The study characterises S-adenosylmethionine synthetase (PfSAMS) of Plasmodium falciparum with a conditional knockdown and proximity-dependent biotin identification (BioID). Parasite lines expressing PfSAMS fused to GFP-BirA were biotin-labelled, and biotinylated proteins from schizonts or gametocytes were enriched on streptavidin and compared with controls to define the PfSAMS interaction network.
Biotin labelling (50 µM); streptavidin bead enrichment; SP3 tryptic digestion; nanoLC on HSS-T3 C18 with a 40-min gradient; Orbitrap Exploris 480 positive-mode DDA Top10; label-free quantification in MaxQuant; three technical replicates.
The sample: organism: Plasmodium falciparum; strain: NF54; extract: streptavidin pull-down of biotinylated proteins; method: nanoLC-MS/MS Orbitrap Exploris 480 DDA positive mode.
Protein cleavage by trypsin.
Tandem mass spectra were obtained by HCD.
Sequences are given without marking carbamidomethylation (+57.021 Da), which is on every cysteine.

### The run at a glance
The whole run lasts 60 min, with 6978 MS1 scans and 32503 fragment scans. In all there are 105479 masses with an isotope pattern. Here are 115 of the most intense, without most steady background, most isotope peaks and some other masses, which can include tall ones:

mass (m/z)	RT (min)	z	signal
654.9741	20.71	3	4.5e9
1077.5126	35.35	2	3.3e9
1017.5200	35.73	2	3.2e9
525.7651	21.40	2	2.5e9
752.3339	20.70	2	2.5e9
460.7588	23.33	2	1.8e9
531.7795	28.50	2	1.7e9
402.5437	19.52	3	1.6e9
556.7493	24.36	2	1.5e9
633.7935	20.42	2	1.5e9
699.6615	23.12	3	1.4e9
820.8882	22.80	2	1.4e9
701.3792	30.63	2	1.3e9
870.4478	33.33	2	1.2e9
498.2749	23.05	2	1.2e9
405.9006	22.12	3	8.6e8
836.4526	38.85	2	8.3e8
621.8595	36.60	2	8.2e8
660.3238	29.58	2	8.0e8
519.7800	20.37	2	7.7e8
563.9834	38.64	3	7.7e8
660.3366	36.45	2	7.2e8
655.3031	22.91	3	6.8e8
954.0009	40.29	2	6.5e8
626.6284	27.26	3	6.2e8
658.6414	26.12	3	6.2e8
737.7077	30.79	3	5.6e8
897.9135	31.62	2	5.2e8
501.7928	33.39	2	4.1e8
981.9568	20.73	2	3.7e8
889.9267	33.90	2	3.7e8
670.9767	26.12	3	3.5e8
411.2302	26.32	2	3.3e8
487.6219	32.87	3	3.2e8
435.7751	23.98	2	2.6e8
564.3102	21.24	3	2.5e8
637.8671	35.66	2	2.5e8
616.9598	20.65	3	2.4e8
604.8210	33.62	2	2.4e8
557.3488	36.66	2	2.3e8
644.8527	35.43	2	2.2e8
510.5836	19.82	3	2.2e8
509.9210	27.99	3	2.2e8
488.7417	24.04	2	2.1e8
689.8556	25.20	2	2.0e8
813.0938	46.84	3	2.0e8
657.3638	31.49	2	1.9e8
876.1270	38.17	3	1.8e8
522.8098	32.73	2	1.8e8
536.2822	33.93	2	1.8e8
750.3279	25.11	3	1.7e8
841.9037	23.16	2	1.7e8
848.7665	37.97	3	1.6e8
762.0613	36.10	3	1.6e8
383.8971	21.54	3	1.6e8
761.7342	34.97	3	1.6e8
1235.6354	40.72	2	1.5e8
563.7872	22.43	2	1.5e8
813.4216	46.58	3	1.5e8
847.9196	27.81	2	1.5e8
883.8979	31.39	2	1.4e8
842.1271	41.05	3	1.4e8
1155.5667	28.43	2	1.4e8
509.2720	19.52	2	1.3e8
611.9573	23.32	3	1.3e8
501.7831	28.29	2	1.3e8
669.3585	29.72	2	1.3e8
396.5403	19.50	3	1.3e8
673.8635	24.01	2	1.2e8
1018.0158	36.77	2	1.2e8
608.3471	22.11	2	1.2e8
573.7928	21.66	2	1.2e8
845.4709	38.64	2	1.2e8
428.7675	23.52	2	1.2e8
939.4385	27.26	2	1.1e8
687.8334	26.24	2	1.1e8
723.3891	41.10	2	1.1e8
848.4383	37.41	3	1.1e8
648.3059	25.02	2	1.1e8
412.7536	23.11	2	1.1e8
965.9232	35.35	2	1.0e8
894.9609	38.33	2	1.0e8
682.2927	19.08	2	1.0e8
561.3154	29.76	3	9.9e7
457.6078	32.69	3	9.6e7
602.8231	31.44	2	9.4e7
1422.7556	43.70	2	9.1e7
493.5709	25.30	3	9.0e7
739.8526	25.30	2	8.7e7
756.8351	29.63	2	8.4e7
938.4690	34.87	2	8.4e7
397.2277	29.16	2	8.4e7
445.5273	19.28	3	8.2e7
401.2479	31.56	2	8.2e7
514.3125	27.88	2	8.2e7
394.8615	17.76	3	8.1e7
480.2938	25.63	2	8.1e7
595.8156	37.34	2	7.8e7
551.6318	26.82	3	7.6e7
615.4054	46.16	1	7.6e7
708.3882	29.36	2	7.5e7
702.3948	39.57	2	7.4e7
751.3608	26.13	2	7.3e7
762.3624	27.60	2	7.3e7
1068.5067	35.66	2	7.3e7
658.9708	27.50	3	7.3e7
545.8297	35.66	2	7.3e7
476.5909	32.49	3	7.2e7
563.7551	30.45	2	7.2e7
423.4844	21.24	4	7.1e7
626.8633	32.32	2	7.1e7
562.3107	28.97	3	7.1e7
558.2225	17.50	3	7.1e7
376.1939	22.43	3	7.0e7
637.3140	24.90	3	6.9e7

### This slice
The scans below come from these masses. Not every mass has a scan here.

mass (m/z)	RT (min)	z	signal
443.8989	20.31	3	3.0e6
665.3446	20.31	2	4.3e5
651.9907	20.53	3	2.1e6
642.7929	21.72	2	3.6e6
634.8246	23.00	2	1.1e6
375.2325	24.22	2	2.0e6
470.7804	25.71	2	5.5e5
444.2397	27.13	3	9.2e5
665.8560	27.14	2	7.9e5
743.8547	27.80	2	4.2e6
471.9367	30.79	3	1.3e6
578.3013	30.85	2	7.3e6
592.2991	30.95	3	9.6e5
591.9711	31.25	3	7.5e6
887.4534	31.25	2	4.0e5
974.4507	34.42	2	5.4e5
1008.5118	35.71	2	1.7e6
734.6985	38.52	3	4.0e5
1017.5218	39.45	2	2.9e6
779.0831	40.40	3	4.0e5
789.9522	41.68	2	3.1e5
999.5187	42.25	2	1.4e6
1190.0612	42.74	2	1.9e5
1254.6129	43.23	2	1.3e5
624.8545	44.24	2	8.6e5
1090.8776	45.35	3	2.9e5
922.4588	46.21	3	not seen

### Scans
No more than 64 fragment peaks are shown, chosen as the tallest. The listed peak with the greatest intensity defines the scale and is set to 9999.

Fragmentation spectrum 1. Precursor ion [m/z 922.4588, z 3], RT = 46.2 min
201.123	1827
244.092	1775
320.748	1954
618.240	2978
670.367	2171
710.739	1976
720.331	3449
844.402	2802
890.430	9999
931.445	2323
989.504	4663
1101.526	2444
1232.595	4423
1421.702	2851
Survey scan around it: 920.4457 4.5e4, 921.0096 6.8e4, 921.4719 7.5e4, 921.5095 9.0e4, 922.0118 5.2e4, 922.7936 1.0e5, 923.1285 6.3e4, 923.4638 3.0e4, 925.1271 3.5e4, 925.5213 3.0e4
Peptide call: DFSMHLLSLGYGVLNEVGLNNTSER
ID confidence: 0.90
Explained peaks:
201.123 → internal LS
244.092 → internal NE
618.240 → b5
720.331 → y6
844.402 → b7
890.430 → y8
931.445 → b8
989.504 → y9
1101.526 → b10
1232.595 → y11

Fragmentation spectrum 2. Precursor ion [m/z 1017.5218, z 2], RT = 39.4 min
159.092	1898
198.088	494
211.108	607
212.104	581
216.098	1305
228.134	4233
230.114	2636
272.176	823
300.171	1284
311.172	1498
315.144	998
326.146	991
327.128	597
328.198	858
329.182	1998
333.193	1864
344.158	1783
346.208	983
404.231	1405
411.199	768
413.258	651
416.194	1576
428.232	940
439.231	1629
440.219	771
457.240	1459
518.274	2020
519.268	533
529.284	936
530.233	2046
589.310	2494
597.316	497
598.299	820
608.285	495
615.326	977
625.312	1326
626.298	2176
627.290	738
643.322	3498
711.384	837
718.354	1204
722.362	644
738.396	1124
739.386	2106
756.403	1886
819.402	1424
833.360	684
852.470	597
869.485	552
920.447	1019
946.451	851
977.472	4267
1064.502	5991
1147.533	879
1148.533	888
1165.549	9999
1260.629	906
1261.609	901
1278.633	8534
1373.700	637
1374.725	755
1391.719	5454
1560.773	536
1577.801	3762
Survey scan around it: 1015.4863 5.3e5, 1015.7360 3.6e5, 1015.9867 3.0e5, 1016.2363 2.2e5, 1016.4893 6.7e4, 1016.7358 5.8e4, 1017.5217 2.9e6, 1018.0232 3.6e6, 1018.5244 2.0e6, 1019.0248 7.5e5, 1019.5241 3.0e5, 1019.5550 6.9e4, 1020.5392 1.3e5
Peptide call: INTQWLLTSGTTEANAWK
ID confidence: 0.99
Explained peaks:
159.092 → immonium W
198.088 → internal NT-H2O
211.108 → b2-NH3
212.104 → internal TQ-H2O
216.098 → internal NT
228.134 → b2
230.114 → internal TQ
272.176 → internal WL-CO
300.171 → internal WL
311.172 → b3-H2O
315.144 → internal QW
326.146 → internal NTQ-H2O
329.182 → b3
333.193 → y2
344.158 → internal NTQ
404.231 → y3
413.258 → internal WLL
416.194 → internal TQW
428.232 → internal QWL
439.231 → b4-H2O
440.219 → b4-NH3
457.240 → b4
518.274 → y4
530.233 → internal NTQW
589.310 → y5
615.326 → a5
625.312 → b5-H2O
626.298 → b5-NH3
643.322 → b5
718.354 → y6
738.396 → b6-H2O
739.386 → b6-NH3
756.403 → b6
819.402 → y7
852.470 → b7-NH3
869.485 → b7
920.447 → y8
977.472 → y9
1064.502 → y10
1147.533 → y11-H2O
1148.533 → y11-NH3
1165.549 → y11
1260.629 → y12-H2O
1261.609 → y12-NH3
1278.633 → y12
1373.700 → y13-H2O
1391.719 → y13
1560.773 → y14-NH3
1577.801 → y14

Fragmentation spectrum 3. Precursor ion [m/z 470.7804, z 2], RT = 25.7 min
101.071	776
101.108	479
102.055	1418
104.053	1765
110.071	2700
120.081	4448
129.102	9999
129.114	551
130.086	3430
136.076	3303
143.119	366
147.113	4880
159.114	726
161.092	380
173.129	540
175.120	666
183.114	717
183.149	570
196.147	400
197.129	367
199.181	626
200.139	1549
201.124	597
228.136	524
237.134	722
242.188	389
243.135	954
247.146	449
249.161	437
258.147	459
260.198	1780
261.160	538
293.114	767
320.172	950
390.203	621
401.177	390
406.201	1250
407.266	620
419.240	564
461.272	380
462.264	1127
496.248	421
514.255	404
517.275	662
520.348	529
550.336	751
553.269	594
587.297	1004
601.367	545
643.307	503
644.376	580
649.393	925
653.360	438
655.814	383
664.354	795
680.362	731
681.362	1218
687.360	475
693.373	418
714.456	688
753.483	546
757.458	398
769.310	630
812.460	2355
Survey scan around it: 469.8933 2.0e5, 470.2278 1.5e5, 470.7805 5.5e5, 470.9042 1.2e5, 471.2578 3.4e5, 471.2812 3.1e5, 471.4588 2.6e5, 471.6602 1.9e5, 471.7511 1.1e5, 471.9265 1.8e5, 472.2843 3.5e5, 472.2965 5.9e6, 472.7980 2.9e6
Peptide call: KYELFIK
ID confidence: 0.98
Explained peaks:
101.108 → a1
102.055 → immonium E
120.081 → immonium F
129.102 → y1-H2O
130.086 → y1-NH3
136.076 → immonium Y
147.113 → y1
242.188 → y2-H2O
260.198 → y2
390.203 → internal ELF
406.201 → internal YEL
407.266 → y3
462.264 → p-NH3^2+
520.348 → y4
553.269 → internal YELF
649.393 → y5
681.362 → b5
812.460 → y6

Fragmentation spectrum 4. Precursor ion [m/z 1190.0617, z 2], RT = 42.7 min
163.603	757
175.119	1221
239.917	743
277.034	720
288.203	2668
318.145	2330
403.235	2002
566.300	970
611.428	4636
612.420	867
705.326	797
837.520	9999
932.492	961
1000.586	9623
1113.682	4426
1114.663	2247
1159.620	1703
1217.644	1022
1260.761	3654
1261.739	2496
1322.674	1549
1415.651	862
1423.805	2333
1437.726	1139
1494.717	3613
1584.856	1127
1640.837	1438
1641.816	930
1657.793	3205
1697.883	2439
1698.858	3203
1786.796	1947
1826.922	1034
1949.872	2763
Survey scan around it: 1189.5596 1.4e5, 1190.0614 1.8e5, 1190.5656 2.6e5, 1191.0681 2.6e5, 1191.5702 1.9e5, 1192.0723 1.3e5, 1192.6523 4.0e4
Peptide call: SSFDDEGGCYFIYPEPLILR picked at isotope +1
ID confidence: 0.99
Explained peaks:
175.119 → y1
288.203 → y2
611.428 → y5
837.520 → y7
1000.586 → y8
1113.682 → y9
1423.805 → y11
1640.837 → y13
1697.883 → y14
1826.922 → y15

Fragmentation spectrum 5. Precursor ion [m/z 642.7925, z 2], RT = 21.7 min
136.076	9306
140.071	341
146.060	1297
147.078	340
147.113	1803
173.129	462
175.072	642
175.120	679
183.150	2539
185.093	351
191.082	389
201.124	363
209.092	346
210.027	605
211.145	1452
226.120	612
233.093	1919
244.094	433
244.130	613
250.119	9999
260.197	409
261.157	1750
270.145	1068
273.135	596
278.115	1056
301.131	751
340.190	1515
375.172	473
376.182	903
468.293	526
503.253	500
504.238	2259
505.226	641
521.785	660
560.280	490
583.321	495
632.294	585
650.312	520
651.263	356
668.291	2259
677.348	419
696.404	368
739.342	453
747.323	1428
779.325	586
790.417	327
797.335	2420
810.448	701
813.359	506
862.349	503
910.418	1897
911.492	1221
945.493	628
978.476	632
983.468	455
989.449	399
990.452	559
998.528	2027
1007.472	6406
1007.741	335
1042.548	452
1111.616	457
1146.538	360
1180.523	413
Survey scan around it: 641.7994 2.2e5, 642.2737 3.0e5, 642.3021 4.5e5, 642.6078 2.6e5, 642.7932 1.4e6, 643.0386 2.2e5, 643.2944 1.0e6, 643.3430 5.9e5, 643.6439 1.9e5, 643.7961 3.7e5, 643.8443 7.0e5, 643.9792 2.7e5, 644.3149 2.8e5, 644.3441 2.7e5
Peptide call: NYPLEYEDNK
ID confidence: 0.99
Explained peaks:
136.076 → immonium Y
147.113 → y1
183.150 → internal PL-CO
211.145 → internal PL
244.130 → y2-NH3
250.119 → a2
261.157 → y2
278.115 → b2
340.190 → internal PLE
376.182 → y3
503.253 → internal YPLE
504.238 → y8^2+
505.226 → y4
632.294 → internal PLEYE
651.263 → y5-NH3
668.291 → y5
747.323 → internal PLEYED
779.325 → y6-H2O
797.335 → y6
910.418 → y7
990.452 → y8-NH3
1007.472 → y8
Another precursor seems to contribute: SSLSTNIDHAIK, 2+, precursor 643.34. Ions: b2 175.072, y2 260.197, y4 468.293, y5 583.321, y6 696.404, y7 810.448, y8 911.492, y9 998.528, y10 1111.616

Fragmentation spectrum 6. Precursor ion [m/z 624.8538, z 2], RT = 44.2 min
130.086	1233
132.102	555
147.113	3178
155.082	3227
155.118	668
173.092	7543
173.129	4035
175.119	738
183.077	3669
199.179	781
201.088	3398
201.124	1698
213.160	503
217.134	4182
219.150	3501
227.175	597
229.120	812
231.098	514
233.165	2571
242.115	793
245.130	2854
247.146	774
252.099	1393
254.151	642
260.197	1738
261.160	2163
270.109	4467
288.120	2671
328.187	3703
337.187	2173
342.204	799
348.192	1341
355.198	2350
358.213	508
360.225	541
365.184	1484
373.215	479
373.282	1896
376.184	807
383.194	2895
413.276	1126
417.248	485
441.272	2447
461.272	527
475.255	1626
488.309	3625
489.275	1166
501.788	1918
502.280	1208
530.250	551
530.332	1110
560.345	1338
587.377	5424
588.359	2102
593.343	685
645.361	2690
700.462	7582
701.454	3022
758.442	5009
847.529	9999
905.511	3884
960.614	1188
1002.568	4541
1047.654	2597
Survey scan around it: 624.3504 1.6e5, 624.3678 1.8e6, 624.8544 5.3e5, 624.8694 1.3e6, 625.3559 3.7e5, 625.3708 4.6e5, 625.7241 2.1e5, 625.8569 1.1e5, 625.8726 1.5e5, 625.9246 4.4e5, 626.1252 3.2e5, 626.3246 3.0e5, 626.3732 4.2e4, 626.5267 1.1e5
Peptide call: FVPFLDIIER
ID confidence: 0.99
Explained peaks:
175.119 → y1
219.150 → a2
247.146 → b2
417.248 → y3
501.788 → y8^2+
530.332 → y4
645.361 → y5
758.442 → y6
905.511 → y7
1002.568 → y8
Another precursor seems to contribute: EASLFLVDLIK, 2+, precursor 624.37. Ions: y1 147.113, b2 201.088, y2 260.197, b3 288.120, y3 373.282, y4 488.309, y5 587.377, y6 700.462, y7 847.529, y8 960.614, y9 1047.654

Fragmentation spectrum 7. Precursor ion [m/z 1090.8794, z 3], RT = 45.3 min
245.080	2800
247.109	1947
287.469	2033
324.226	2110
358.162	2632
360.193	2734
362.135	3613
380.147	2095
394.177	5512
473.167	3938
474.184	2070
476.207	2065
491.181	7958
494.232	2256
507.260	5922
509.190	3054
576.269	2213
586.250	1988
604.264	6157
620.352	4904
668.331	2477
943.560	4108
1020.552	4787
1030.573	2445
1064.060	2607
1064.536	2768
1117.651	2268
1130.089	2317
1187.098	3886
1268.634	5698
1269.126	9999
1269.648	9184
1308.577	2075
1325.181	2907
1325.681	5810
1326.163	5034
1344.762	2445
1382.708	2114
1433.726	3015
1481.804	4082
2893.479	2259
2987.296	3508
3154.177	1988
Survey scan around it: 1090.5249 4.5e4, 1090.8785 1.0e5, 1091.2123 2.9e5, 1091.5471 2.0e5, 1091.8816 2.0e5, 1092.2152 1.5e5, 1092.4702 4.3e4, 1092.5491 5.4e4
Peptide call: EDYTLLYDMSPINYAHNISSPILIICSK
ID confidence: 0.90
Explained peaks:
245.080 → b2
380.147 → a3
394.177 → y3
491.181 → b4-H2O
507.260 → y4
509.190 → b4
604.264 → b5-H2O
620.352 → y5
943.560 → y8
1020.552 → y18^2+
1064.060 → y19^2+
1187.098 → y21^2+
1268.634 → y22^2+
1269.126 → y22^2+ M+1
1325.181 → y23^2+
1325.681 → y23^2+ M+1
1326.163 → b23^2+
1344.762 → y12
1382.708 → b24^2+
1481.804 → y13

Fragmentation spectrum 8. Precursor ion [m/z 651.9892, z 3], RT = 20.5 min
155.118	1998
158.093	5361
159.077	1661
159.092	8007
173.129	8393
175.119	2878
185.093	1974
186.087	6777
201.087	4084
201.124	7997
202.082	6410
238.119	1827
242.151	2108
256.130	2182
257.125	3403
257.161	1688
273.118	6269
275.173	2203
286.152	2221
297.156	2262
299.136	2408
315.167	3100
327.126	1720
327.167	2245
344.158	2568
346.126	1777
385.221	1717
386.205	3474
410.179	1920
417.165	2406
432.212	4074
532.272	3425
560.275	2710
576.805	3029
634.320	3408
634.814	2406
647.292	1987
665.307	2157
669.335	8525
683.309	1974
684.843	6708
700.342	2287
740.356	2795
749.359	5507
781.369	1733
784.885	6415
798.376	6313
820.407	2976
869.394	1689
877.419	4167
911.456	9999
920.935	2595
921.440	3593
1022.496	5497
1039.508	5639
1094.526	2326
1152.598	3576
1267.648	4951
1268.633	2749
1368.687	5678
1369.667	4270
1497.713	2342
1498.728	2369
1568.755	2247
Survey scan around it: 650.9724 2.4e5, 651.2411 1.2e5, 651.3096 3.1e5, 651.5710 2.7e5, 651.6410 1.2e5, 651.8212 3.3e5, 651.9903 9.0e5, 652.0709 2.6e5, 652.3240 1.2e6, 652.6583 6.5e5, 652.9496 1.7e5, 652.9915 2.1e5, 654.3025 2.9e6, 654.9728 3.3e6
Peptide call: LSNAAETDIQLEHEQQK
ID confidence: 0.99
Explained peaks:
158.093 → internal NA-CO
173.129 → a2
186.087 → internal NA
201.087 → internal AE
201.124 → b2
202.082 → internal SN
242.151 → internal IQ
257.125 → internal QQ
257.161 → y2-H2O
273.118 → internal SNA
275.173 → y2
297.156 → b3-H2O
315.167 → b3
344.158 → internal SNAA
346.126 → internal ETD
385.221 → y3-H2O
386.205 → b4
417.165 → internal AETD
532.272 → y4
576.805 → y9^2+
634.320 → y10^2+
669.335 → y5
684.843 → y11^2+
740.356 → y12-H2O^2+
749.359 → y12^2+
784.885 → y13^2+
798.376 → y6
820.407 → y14^2+
877.419 → y15^2+
911.456 → y7
920.935 → y16^2+
921.440 → y16^2+ M+1
1022.496 → y8-NH3
1039.508 → y8
1152.598 → y9
1267.648 → y10
1368.687 → y11
1497.713 → y12
1498.728 → y12 M+1
1568.755 → y13

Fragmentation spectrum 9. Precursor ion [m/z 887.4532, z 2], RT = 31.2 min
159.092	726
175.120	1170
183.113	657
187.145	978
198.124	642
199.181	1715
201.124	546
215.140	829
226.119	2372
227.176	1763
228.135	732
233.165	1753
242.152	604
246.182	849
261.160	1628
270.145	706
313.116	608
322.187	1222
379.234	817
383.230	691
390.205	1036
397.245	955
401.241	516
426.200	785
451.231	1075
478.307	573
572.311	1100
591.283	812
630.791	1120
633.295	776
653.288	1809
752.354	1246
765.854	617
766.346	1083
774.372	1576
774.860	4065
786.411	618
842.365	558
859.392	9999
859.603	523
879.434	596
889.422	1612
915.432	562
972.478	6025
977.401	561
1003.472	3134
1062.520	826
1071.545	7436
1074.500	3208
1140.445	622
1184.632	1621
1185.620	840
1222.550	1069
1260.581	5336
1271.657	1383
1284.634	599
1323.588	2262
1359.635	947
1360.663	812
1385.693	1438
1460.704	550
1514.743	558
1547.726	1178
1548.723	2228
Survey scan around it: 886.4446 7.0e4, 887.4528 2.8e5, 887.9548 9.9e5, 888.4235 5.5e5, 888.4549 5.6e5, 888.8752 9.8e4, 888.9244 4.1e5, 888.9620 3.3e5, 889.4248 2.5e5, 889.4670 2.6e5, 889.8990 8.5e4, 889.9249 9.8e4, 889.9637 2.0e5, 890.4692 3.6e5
Peptide call: ILSTVWANHVSDEFR
ID confidence: 0.99
Explained peaks:
159.092 → immonium W
175.120 → y1
199.181 → a2
227.176 → b2
322.187 → y2
397.245 → b4-H2O
401.241 → internal LSTV
451.231 → y3
630.791 → y10^2+
653.288 → y5
752.354 → y6
765.854 → y13-NH3^2+
774.372 → y13^2+
889.422 → y7
1003.472 → y8
1074.500 → y9
1260.581 → y10
1359.635 → y11
1460.704 → y12
1547.726 → y13

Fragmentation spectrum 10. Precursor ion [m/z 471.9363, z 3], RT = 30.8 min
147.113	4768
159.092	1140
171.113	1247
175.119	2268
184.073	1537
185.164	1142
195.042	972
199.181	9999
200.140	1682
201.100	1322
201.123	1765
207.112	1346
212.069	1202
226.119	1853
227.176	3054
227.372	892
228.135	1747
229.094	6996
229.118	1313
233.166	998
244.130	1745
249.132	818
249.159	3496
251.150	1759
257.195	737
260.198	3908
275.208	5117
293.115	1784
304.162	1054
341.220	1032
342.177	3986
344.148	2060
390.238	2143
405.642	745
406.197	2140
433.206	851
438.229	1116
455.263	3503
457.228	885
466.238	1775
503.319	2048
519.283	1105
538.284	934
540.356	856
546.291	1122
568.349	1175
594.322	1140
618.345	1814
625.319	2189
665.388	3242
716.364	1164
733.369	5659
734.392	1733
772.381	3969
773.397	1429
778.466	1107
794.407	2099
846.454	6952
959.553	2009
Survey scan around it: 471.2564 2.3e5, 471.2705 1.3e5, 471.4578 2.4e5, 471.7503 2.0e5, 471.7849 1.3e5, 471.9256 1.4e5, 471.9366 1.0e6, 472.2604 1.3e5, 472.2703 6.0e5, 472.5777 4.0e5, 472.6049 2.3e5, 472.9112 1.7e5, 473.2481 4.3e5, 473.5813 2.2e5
Peptide call: LINNIIDDIDKK
ID confidence: 0.99
Explained peaks:
147.113 → y1
199.181 → a2
227.176 → b2
275.208 → y2
341.220 → b3
342.177 → internal INN
344.148 → internal IDD
390.238 → y3
438.229 → b4-NH3
455.263 → b4
457.228 → internal IIDD
503.319 → y4
568.349 → b5
594.322 → y10^2+
618.345 → y5
733.369 → y6
846.454 → y7
959.553 → y8

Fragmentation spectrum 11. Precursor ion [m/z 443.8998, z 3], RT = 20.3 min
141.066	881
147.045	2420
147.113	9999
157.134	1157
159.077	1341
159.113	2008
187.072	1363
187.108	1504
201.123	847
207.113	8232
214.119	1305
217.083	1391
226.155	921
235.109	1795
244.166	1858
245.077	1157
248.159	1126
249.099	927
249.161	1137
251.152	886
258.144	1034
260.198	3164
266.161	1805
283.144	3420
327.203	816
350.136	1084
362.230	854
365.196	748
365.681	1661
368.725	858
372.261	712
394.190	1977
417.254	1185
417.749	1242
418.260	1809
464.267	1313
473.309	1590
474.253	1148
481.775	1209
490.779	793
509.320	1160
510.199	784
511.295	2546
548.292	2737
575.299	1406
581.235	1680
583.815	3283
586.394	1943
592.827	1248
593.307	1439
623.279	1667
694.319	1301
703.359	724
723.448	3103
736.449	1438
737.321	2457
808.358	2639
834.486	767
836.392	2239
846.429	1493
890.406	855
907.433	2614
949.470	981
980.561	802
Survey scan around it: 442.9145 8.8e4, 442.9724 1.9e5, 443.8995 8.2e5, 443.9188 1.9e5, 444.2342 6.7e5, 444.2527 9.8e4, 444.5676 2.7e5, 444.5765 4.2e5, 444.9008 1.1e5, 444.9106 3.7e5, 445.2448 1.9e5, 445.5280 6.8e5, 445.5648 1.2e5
Peptide call: YADEQHINVIK
ID confidence: 0.99
Explained peaks:
147.113 → y1
207.113 → a2
235.109 → b2
260.198 → y2
327.203 → internal INV
350.136 → b3
362.230 → y6^2+
365.196 → internal HIN
417.749 → y7-NH3^2+
464.267 → internal HINV
473.309 → y4
481.775 → y8-H2O^2+
490.779 → y8^2+
510.199 → internal DEQH
548.292 → y9^2+
575.299 → y10-NH3^2+
583.815 → y10^2+
586.394 → y5
723.448 → y6
834.486 → y7-NH3
980.561 → y8

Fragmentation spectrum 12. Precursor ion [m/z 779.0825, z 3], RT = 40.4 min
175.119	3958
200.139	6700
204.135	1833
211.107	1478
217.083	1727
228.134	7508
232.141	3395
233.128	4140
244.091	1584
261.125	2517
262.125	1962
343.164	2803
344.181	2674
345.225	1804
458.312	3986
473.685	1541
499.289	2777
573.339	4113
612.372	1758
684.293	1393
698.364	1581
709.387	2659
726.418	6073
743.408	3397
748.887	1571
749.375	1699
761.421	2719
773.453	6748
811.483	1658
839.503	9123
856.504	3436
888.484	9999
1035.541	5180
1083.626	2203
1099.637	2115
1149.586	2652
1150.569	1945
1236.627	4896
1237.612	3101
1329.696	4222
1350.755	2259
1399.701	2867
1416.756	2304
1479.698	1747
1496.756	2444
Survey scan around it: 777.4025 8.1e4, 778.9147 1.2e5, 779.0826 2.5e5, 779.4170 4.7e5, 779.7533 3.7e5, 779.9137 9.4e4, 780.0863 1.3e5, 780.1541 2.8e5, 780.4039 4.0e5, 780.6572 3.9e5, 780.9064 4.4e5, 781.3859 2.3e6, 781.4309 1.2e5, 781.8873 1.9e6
Peptide call: KQELINLPYSNFDSLDLIGR
ID confidence: 0.99
Explained peaks:
175.119 → y1
200.139 → internal IN-CO
228.134 → internal IN
232.141 → y2
233.128 → internal PY-CO
261.125 → internal PY
345.225 → y3
458.312 → y4
499.289 → b4
573.339 → y5
612.372 → b5
709.387 → b6-NH3
726.418 → b6
748.887 → y13^2+
773.453 → y7
839.503 → b7
888.484 → y8
1035.541 → y9
1099.637 → b9
1149.586 → y10
1236.627 → y11
1399.701 → y12
1479.698 → y13-NH3
1496.756 → y13

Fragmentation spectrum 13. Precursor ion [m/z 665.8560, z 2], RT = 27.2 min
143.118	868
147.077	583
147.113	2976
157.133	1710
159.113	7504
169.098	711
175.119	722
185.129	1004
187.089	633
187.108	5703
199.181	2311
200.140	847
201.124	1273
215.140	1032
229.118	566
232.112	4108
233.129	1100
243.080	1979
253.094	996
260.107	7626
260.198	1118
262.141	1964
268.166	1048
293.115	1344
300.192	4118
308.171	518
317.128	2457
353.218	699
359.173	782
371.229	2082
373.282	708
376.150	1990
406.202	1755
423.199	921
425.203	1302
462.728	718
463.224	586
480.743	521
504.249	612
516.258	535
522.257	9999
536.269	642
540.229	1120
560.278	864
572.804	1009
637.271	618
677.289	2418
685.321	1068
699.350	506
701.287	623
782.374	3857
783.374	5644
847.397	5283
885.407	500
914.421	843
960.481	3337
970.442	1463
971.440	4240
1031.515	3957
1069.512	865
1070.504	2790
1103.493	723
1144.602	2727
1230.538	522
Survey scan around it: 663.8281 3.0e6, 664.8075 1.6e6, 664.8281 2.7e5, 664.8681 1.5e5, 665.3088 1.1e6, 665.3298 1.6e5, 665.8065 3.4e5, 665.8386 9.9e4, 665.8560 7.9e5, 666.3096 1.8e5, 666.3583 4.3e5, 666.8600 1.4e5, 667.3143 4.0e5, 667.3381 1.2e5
Peptide call: SVLAIGIHDYDK
ID confidence: 0.99
Explained peaks:
147.113 → y1
159.113 → a2
169.098 → b2-H2O
187.108 → b2
262.141 → y2
300.192 → b3
308.171 → internal GIH
353.218 → b4-H2O
371.229 → b4
423.199 → internal GIHD
425.203 → y3
480.743 → y8^2+
516.258 → y9^2+
540.229 → y4
572.804 → y10^2+
677.289 → y5
847.397 → y7
960.481 → y8
1031.515 → y9
1144.602 → y10
Another precursor seems to contribute: VCVGMPYPYDK, 2+, precursor 664.81. Ions: b2 260.107, b3 359.173, y4 522.257, y5 685.321, y6 782.374, y8 970.442

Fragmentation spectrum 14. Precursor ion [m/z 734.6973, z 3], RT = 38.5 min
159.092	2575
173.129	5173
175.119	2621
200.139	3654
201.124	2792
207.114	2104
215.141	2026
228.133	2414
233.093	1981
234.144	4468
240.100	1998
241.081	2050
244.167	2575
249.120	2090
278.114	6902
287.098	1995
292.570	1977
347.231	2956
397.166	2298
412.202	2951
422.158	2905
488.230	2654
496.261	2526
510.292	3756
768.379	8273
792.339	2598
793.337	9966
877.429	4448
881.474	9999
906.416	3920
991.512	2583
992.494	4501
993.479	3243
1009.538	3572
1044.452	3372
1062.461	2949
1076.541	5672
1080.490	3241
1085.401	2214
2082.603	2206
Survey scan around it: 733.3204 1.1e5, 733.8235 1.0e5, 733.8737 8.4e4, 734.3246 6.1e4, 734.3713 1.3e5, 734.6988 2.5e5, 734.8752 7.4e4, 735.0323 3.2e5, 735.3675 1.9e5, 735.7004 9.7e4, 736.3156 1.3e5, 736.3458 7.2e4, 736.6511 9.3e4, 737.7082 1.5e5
Peptide call: N[+0.9840]HPWQEISSLQLEEYLSK
ID confidence: 0.80
Competing matches: NHPWQ[+0.9840]EISSLQLEEYLSK (0.10)
Explained peaks (first sequence):
159.092 → immonium W
173.129 → internal IS-CO
201.124 → internal IS
234.144 → y2
347.231 → y3
397.166 → b6^2+
412.202 → internal PWQ
422.158 → internal EEY
488.230 → b8-H2O^2+
496.261 → y8-H2O^2+
510.292 → y4
768.379 → y6
793.337 → b6
881.474 → y7
906.416 → b7
991.512 → y8-H2O
992.494 → y8-NH3
1009.538 → y8
1062.461 → b9-H2O
1080.490 → b9

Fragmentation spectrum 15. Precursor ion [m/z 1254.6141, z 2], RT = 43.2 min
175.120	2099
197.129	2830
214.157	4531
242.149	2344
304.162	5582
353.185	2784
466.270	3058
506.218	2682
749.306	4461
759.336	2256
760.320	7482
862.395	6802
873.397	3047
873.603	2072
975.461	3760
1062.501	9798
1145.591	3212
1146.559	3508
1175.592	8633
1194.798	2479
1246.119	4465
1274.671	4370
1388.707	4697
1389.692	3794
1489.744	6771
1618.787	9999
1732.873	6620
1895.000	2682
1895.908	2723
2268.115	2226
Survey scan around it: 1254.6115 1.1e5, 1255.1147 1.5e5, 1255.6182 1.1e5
Peptide call: QIEENYLETNVLSLLNESDER
ID confidence: 0.99
Explained peaks:
175.120 → y1
214.157 → a2
242.149 → b2
304.162 → y2
353.185 → b3-H2O
506.218 → y4
749.306 → y6
759.336 → b6-H2O
760.320 → b6-NH3
862.395 → y7
873.397 → b7-NH3
975.461 → y8
1062.501 → y9
1175.592 → y10
1246.119 → p-NH3^2+
1274.671 → y11
1388.707 → y12
1489.744 → y13
1618.787 → y14

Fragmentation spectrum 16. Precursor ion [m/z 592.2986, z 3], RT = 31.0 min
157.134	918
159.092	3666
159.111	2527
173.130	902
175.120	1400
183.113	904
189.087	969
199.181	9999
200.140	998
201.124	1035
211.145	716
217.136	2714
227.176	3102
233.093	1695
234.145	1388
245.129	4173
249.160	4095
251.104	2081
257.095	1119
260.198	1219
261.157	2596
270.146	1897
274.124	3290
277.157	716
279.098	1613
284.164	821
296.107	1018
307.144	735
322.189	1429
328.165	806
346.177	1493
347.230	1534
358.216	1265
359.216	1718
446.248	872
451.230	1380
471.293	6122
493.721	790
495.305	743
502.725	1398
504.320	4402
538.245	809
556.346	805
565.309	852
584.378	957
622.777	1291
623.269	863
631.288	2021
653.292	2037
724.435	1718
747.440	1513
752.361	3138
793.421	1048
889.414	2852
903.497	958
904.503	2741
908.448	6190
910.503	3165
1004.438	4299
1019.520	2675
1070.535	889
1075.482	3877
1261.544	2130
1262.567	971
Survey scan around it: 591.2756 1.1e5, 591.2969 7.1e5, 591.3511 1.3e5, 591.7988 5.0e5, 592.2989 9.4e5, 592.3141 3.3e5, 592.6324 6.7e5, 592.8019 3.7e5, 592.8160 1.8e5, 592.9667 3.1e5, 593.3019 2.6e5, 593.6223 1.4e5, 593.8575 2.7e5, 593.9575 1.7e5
Compared with scan 9, the neutral mass is about 0.98 Da heavier. Shared peaks include that scan's b2, y1, y2, y3, y5, y6 and y7. Shifted by that mass, divided by the ion's charge: that scan's y8 to 1004.438, y9 to 1075.482, y10 to 1261.544, y10^2+ to 631.288.
Peptide call: ILSTVWAN[+0.9840]HVSDEFR
ID confidence: 0.99
Explained peaks:
159.092 → immonium W
175.120 → y1
199.181 → a2
227.176 → b2
322.189 → y2
451.230 → y3
493.721 → y8-H2O^2+
502.725 → y8^2+
538.245 → y9^2+
622.777 → y10-NH3^2+
631.288 → y10^2+
653.292 → y5
752.361 → y6
889.414 → y7
1004.438 → y8
1075.482 → y9
1261.544 → y10

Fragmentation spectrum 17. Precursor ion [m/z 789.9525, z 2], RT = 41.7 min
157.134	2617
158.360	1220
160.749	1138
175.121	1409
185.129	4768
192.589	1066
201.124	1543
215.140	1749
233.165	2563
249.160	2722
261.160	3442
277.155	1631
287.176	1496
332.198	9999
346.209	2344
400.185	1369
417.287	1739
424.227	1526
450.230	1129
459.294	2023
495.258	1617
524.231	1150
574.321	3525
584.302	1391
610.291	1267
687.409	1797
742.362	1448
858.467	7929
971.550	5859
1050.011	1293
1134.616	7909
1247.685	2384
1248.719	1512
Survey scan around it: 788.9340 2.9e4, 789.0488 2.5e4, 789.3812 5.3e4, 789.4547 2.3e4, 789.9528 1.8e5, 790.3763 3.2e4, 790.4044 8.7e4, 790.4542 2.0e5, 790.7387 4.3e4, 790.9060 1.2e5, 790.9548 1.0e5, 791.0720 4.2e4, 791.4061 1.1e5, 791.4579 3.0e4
Peptide call: IAFLYLGNIDLAQK
ID confidence: 0.99
Explained peaks:
157.134 → a2
185.129 → b2
233.165 → internal FL-CO
249.160 → internal LY-CO
261.160 → internal FL
277.155 → internal LY
332.198 → b3
346.209 → y3
400.185 → internal GNID
424.227 → internal FLY
459.294 → y4
495.258 → internal AFLY
574.321 → y5
687.409 → y6
858.467 → y8
971.550 → y9
1134.616 → y10

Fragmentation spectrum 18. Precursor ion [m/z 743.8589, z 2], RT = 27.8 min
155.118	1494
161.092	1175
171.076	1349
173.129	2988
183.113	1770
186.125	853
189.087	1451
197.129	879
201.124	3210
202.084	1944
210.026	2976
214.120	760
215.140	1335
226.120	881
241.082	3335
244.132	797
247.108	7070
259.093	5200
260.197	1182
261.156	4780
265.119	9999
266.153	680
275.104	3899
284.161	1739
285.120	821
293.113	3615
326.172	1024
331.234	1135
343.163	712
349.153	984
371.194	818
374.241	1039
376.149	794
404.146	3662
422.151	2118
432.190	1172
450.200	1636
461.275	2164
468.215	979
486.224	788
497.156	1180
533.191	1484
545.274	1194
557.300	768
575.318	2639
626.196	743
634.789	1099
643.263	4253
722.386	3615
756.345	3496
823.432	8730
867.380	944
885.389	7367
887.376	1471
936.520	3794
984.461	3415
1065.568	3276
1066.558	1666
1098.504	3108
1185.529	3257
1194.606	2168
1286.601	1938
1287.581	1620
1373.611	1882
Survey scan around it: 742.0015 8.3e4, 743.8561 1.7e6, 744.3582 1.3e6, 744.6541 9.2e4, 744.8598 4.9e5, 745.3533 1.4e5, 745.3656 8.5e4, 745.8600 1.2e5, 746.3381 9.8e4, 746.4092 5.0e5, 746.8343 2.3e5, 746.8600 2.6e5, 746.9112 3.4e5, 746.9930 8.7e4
Peptide call: EYEEITFNSINK
ID confidence: 0.99
Explained peaks:
244.132 → y2-NH3
261.156 → y2
265.119 → a2
275.104 → b2-H2O
293.113 → b2
349.153 → internal FNS
374.241 → y3
404.146 → b3-H2O
422.151 → b3
450.200 → internal TFNS
461.275 → y4
533.191 → b4-H2O
557.300 → y5-H2O
575.318 → y5
722.386 → y6
823.432 → y7
936.520 → y8
1065.568 → y9
1194.606 → y10

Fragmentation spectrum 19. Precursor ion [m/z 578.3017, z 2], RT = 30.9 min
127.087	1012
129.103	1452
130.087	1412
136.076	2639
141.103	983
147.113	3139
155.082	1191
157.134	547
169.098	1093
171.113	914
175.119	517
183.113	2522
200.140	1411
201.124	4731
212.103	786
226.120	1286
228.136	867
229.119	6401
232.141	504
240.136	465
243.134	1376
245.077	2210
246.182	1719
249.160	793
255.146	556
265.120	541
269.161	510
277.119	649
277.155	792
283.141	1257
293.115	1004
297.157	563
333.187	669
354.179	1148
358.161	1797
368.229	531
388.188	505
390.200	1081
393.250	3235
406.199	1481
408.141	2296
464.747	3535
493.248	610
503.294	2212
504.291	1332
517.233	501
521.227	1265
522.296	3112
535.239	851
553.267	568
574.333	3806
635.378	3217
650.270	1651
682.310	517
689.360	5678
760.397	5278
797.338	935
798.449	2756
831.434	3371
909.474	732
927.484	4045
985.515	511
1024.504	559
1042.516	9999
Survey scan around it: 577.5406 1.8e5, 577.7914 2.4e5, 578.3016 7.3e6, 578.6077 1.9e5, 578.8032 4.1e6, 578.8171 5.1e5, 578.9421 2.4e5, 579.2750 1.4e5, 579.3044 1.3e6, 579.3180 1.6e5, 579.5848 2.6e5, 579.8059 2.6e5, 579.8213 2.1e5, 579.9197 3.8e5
Peptide call: IDEYIEFVK
ID confidence: 0.99
Explained peaks:
129.103 → y1-H2O
130.087 → y1-NH3
136.076 → immonium Y
147.113 → y1
201.124 → a2
229.119 → b2
243.134 → internal IE
245.077 → internal DE
246.182 → y2
249.160 → internal YI-CO
265.120 → internal EY-CO
277.119 → internal EF
277.155 → internal YI
293.115 → internal EY
358.161 → b3
388.188 → internal EYI-H2O
393.250 → y3
406.199 → internal EYI
408.141 → internal DEY
521.227 → b4
522.296 → y4
535.239 → internal EYIE
553.267 → internal YIEF
635.378 → y5
798.449 → y6
909.474 → y7-H2O
927.484 → y7
1024.504 → y8-H2O
1042.516 → y8

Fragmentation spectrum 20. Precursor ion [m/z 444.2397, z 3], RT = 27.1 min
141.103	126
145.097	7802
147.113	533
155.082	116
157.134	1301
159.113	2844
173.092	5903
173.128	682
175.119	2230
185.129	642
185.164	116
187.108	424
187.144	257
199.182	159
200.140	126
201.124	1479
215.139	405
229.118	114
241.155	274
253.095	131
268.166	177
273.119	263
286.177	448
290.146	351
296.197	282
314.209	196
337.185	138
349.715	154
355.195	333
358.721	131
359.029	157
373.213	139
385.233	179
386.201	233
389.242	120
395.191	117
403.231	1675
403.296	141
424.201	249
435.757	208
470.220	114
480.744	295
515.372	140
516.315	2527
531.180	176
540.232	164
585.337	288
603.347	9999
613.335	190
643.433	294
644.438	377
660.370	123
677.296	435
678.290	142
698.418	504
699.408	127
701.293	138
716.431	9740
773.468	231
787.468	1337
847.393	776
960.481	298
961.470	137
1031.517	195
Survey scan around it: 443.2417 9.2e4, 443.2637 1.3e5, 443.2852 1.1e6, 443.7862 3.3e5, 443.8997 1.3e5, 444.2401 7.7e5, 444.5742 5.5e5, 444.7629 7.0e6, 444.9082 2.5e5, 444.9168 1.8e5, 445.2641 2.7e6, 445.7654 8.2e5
The same neutral mass as scan 13, at another charge and at about the same time. Recurring here: that scan's b2, y1, y4, y5, y7, y8, y8^2+ and y9.
Peptide call: SVLAIGIHDYDK
ID confidence: 0.90
Explained peaks:
147.113 → y1
159.113 → a2
187.108 → b2
424.201 → y7^2+
480.744 → y8^2+
540.232 → y4
613.335 → y11-H2O^2+
677.296 → y5
773.468 → b8-H2O
847.393 → y7
960.481 → y8
1031.517 → y9
Another precursor seems to contribute: TALSLIDR, 2+, precursor 444.76. Ions: b2 173.092, y1 175.119, b3 286.177, y2 290.146, y3 403.231, y4 516.315, y5 603.347, y6 716.431, y7 787.468

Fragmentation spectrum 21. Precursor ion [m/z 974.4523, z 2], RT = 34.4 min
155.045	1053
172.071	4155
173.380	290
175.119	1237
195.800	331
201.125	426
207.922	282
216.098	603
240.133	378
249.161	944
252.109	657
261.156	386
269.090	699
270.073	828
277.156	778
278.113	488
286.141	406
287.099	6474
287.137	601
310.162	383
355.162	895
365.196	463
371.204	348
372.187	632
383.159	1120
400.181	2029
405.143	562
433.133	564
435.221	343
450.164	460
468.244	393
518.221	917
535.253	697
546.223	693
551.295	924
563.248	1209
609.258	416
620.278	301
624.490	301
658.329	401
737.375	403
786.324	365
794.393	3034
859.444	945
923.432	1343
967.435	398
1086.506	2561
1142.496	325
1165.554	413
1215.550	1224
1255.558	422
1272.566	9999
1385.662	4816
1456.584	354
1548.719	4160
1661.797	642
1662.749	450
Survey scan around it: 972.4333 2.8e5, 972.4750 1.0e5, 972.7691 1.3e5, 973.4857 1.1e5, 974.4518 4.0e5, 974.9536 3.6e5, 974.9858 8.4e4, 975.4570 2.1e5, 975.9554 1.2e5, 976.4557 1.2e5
Peptide call: NGDIYLGEYEGWYNVR
ID confidence: 0.99
Explained peaks:
155.045 → b2-NH3
172.071 → b2
175.119 → y1
249.161 → internal IY-CO
269.090 → b3-H2O
270.073 → b3-NH3
277.156 → internal IY
278.113 → internal YN
286.141 → internal GDI
287.099 → b3
371.204 → y3-NH3
372.187 → a4
383.159 → b4-NH3
400.181 → b4
535.253 → a5
546.223 → b5-NH3
551.295 → y4
563.248 → b5
658.329 → b6-H2O
737.375 → y5
794.393 → y6
923.432 → y7
1086.506 → y8
1215.550 → y9
1255.558 → y10-NH3
1272.566 → y10
1385.662 → y11
1548.719 → y12
1661.797 → y13

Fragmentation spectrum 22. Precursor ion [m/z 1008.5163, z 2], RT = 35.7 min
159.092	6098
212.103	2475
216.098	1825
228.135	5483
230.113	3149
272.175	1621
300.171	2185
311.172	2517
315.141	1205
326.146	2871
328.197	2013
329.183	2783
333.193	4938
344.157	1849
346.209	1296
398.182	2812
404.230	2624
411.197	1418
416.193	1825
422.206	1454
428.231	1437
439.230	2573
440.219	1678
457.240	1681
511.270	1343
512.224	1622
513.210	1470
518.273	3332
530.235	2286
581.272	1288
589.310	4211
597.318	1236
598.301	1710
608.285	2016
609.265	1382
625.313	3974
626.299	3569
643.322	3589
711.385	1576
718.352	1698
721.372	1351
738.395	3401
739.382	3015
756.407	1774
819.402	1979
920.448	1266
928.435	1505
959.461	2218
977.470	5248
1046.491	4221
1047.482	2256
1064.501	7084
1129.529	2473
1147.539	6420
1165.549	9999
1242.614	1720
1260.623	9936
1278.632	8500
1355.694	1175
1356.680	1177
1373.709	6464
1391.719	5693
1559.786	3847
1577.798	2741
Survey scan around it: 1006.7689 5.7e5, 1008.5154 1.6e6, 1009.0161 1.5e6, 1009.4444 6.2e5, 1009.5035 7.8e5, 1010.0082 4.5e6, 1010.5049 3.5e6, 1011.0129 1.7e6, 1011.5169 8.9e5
Relative to scan 2, this peptide measures about 18.01 Da lighter. Shared peaks include scan 2's y3, y4, y5, y6, y7, y8, y9 and y10. Shifted by that mass: that scan's y11 to 1147.539, y12 to 1260.623, y13 to 1373.709, y14 to 1559.786.
Peptide call: INTQWLLT[-18.0106]SGTTEANAWK
ID confidence: 0.55
Competing matches: INTQWLLTS[-18.0106]GTTEANAWK (0.30)
Explained peaks (first sequence):
159.092 → immonium W
212.103 → internal TQ-H2O
216.098 → internal NT
228.135 → b2
230.113 → internal TQ
272.175 → internal WL-CO
300.171 → internal WL
311.172 → b3-H2O
326.146 → internal NTQ-H2O
329.183 → b3
333.193 → y2
344.157 → internal NTQ
398.182 → internal TQW-H2O
404.230 → y3
416.193 → internal TQW
428.231 → internal QWL
439.230 → b4-H2O
440.219 → b4-NH3
457.240 → b4
518.273 → y4
530.235 → internal NTQW
589.310 → y5
625.313 → b5-H2O
626.299 → b5-NH3
643.322 → b5
718.352 → y6
738.395 → b6-H2O
739.382 → b6-NH3
756.407 → b6
819.402 → y7
920.448 → y8
959.461 → y9-H2O
977.470 → y9
1046.491 → y10-H2O
1047.482 → y10-NH3
1064.501 → y10
1129.529 → y11-H2O
1147.539 → y11
1242.614 → y12-H2O
1260.623 → y12
1355.694 → y13-H2O
1356.680 → y13-NH3
1373.709 → y13
1559.786 → y14

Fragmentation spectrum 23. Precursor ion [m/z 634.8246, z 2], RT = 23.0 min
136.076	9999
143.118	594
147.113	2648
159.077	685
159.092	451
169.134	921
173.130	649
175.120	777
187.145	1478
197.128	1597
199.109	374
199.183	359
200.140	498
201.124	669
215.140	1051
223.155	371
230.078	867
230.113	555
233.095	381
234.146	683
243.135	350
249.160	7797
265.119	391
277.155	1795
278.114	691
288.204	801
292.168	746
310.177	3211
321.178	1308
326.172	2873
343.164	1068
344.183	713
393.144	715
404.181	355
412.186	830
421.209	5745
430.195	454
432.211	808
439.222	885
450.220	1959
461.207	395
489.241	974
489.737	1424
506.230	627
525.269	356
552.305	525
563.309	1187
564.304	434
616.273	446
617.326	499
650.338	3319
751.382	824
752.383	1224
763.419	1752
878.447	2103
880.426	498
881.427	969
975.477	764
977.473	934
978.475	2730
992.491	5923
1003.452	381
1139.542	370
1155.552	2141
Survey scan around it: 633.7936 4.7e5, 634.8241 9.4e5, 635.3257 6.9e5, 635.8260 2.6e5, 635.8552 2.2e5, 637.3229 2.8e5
Peptide call: IYNDISIESSK
ID confidence: 0.99
Explained peaks:
136.076 → immonium Y
147.113 → y1
173.130 → internal IS-CO
201.124 → internal IS
215.140 → internal IE-CO
230.078 → internal ND
234.146 → y2
243.135 → internal IE
249.160 → a2
277.155 → b2
278.114 → internal YN
321.178 → y3
343.164 → internal NDI
393.144 → internal YND
430.195 → internal NDIS
432.211 → y4-H2O
450.220 → y4
506.230 → b4
563.309 → y5
650.338 → y6
763.419 → y7
878.447 → y8
992.491 → y9
1155.552 → y10

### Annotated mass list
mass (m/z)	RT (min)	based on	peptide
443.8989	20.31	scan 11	YADEQHINVIK
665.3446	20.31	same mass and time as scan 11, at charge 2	YADEQHINVIK
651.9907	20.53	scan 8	LSNAAETDIQLEHEQQK
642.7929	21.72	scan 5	NYPLEYEDNK
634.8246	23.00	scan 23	IYNDISIESSK
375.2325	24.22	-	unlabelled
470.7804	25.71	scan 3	KYELFIK
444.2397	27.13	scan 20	SVLAIGIHDYDK
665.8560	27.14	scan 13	SVLAIGIHDYDK
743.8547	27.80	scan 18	EYEEITFNSINK
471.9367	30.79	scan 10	LINNIIDDIDKK
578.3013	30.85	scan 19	IDEYIEFVK
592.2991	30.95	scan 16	ILSTVWAN[+0.9840]HVSDEFR
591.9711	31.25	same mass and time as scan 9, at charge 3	ILSTVWANHVSDEFR
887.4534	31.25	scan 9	ILSTVWANHVSDEFR
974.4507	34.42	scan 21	NGDIYLGEYEGWYNVR
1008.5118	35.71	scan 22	INTQWLLT[-18.0106]SGTTEANAWK (site uncertain)
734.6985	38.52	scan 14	N[+0.9840]HPWQEISSLQLEEYLSK (site uncertain)
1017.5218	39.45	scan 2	INTQWLLTSGTTEANAWK
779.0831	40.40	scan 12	KQELINLPYSNFDSLDLIGR
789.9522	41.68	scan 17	IAFLYLGNIDLAQK
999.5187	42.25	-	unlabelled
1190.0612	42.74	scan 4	SSFDDEGGCYFIYPEPLILR picked at isotope +1
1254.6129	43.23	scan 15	QIEENYLETNVLSLLNESDER
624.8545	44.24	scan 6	FVPFLDIIER
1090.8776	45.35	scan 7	EDYTLLYDMSPINYAHNISSPILIICSK
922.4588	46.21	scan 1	DFSMHLLSLGYGVLNEVGLNNTSER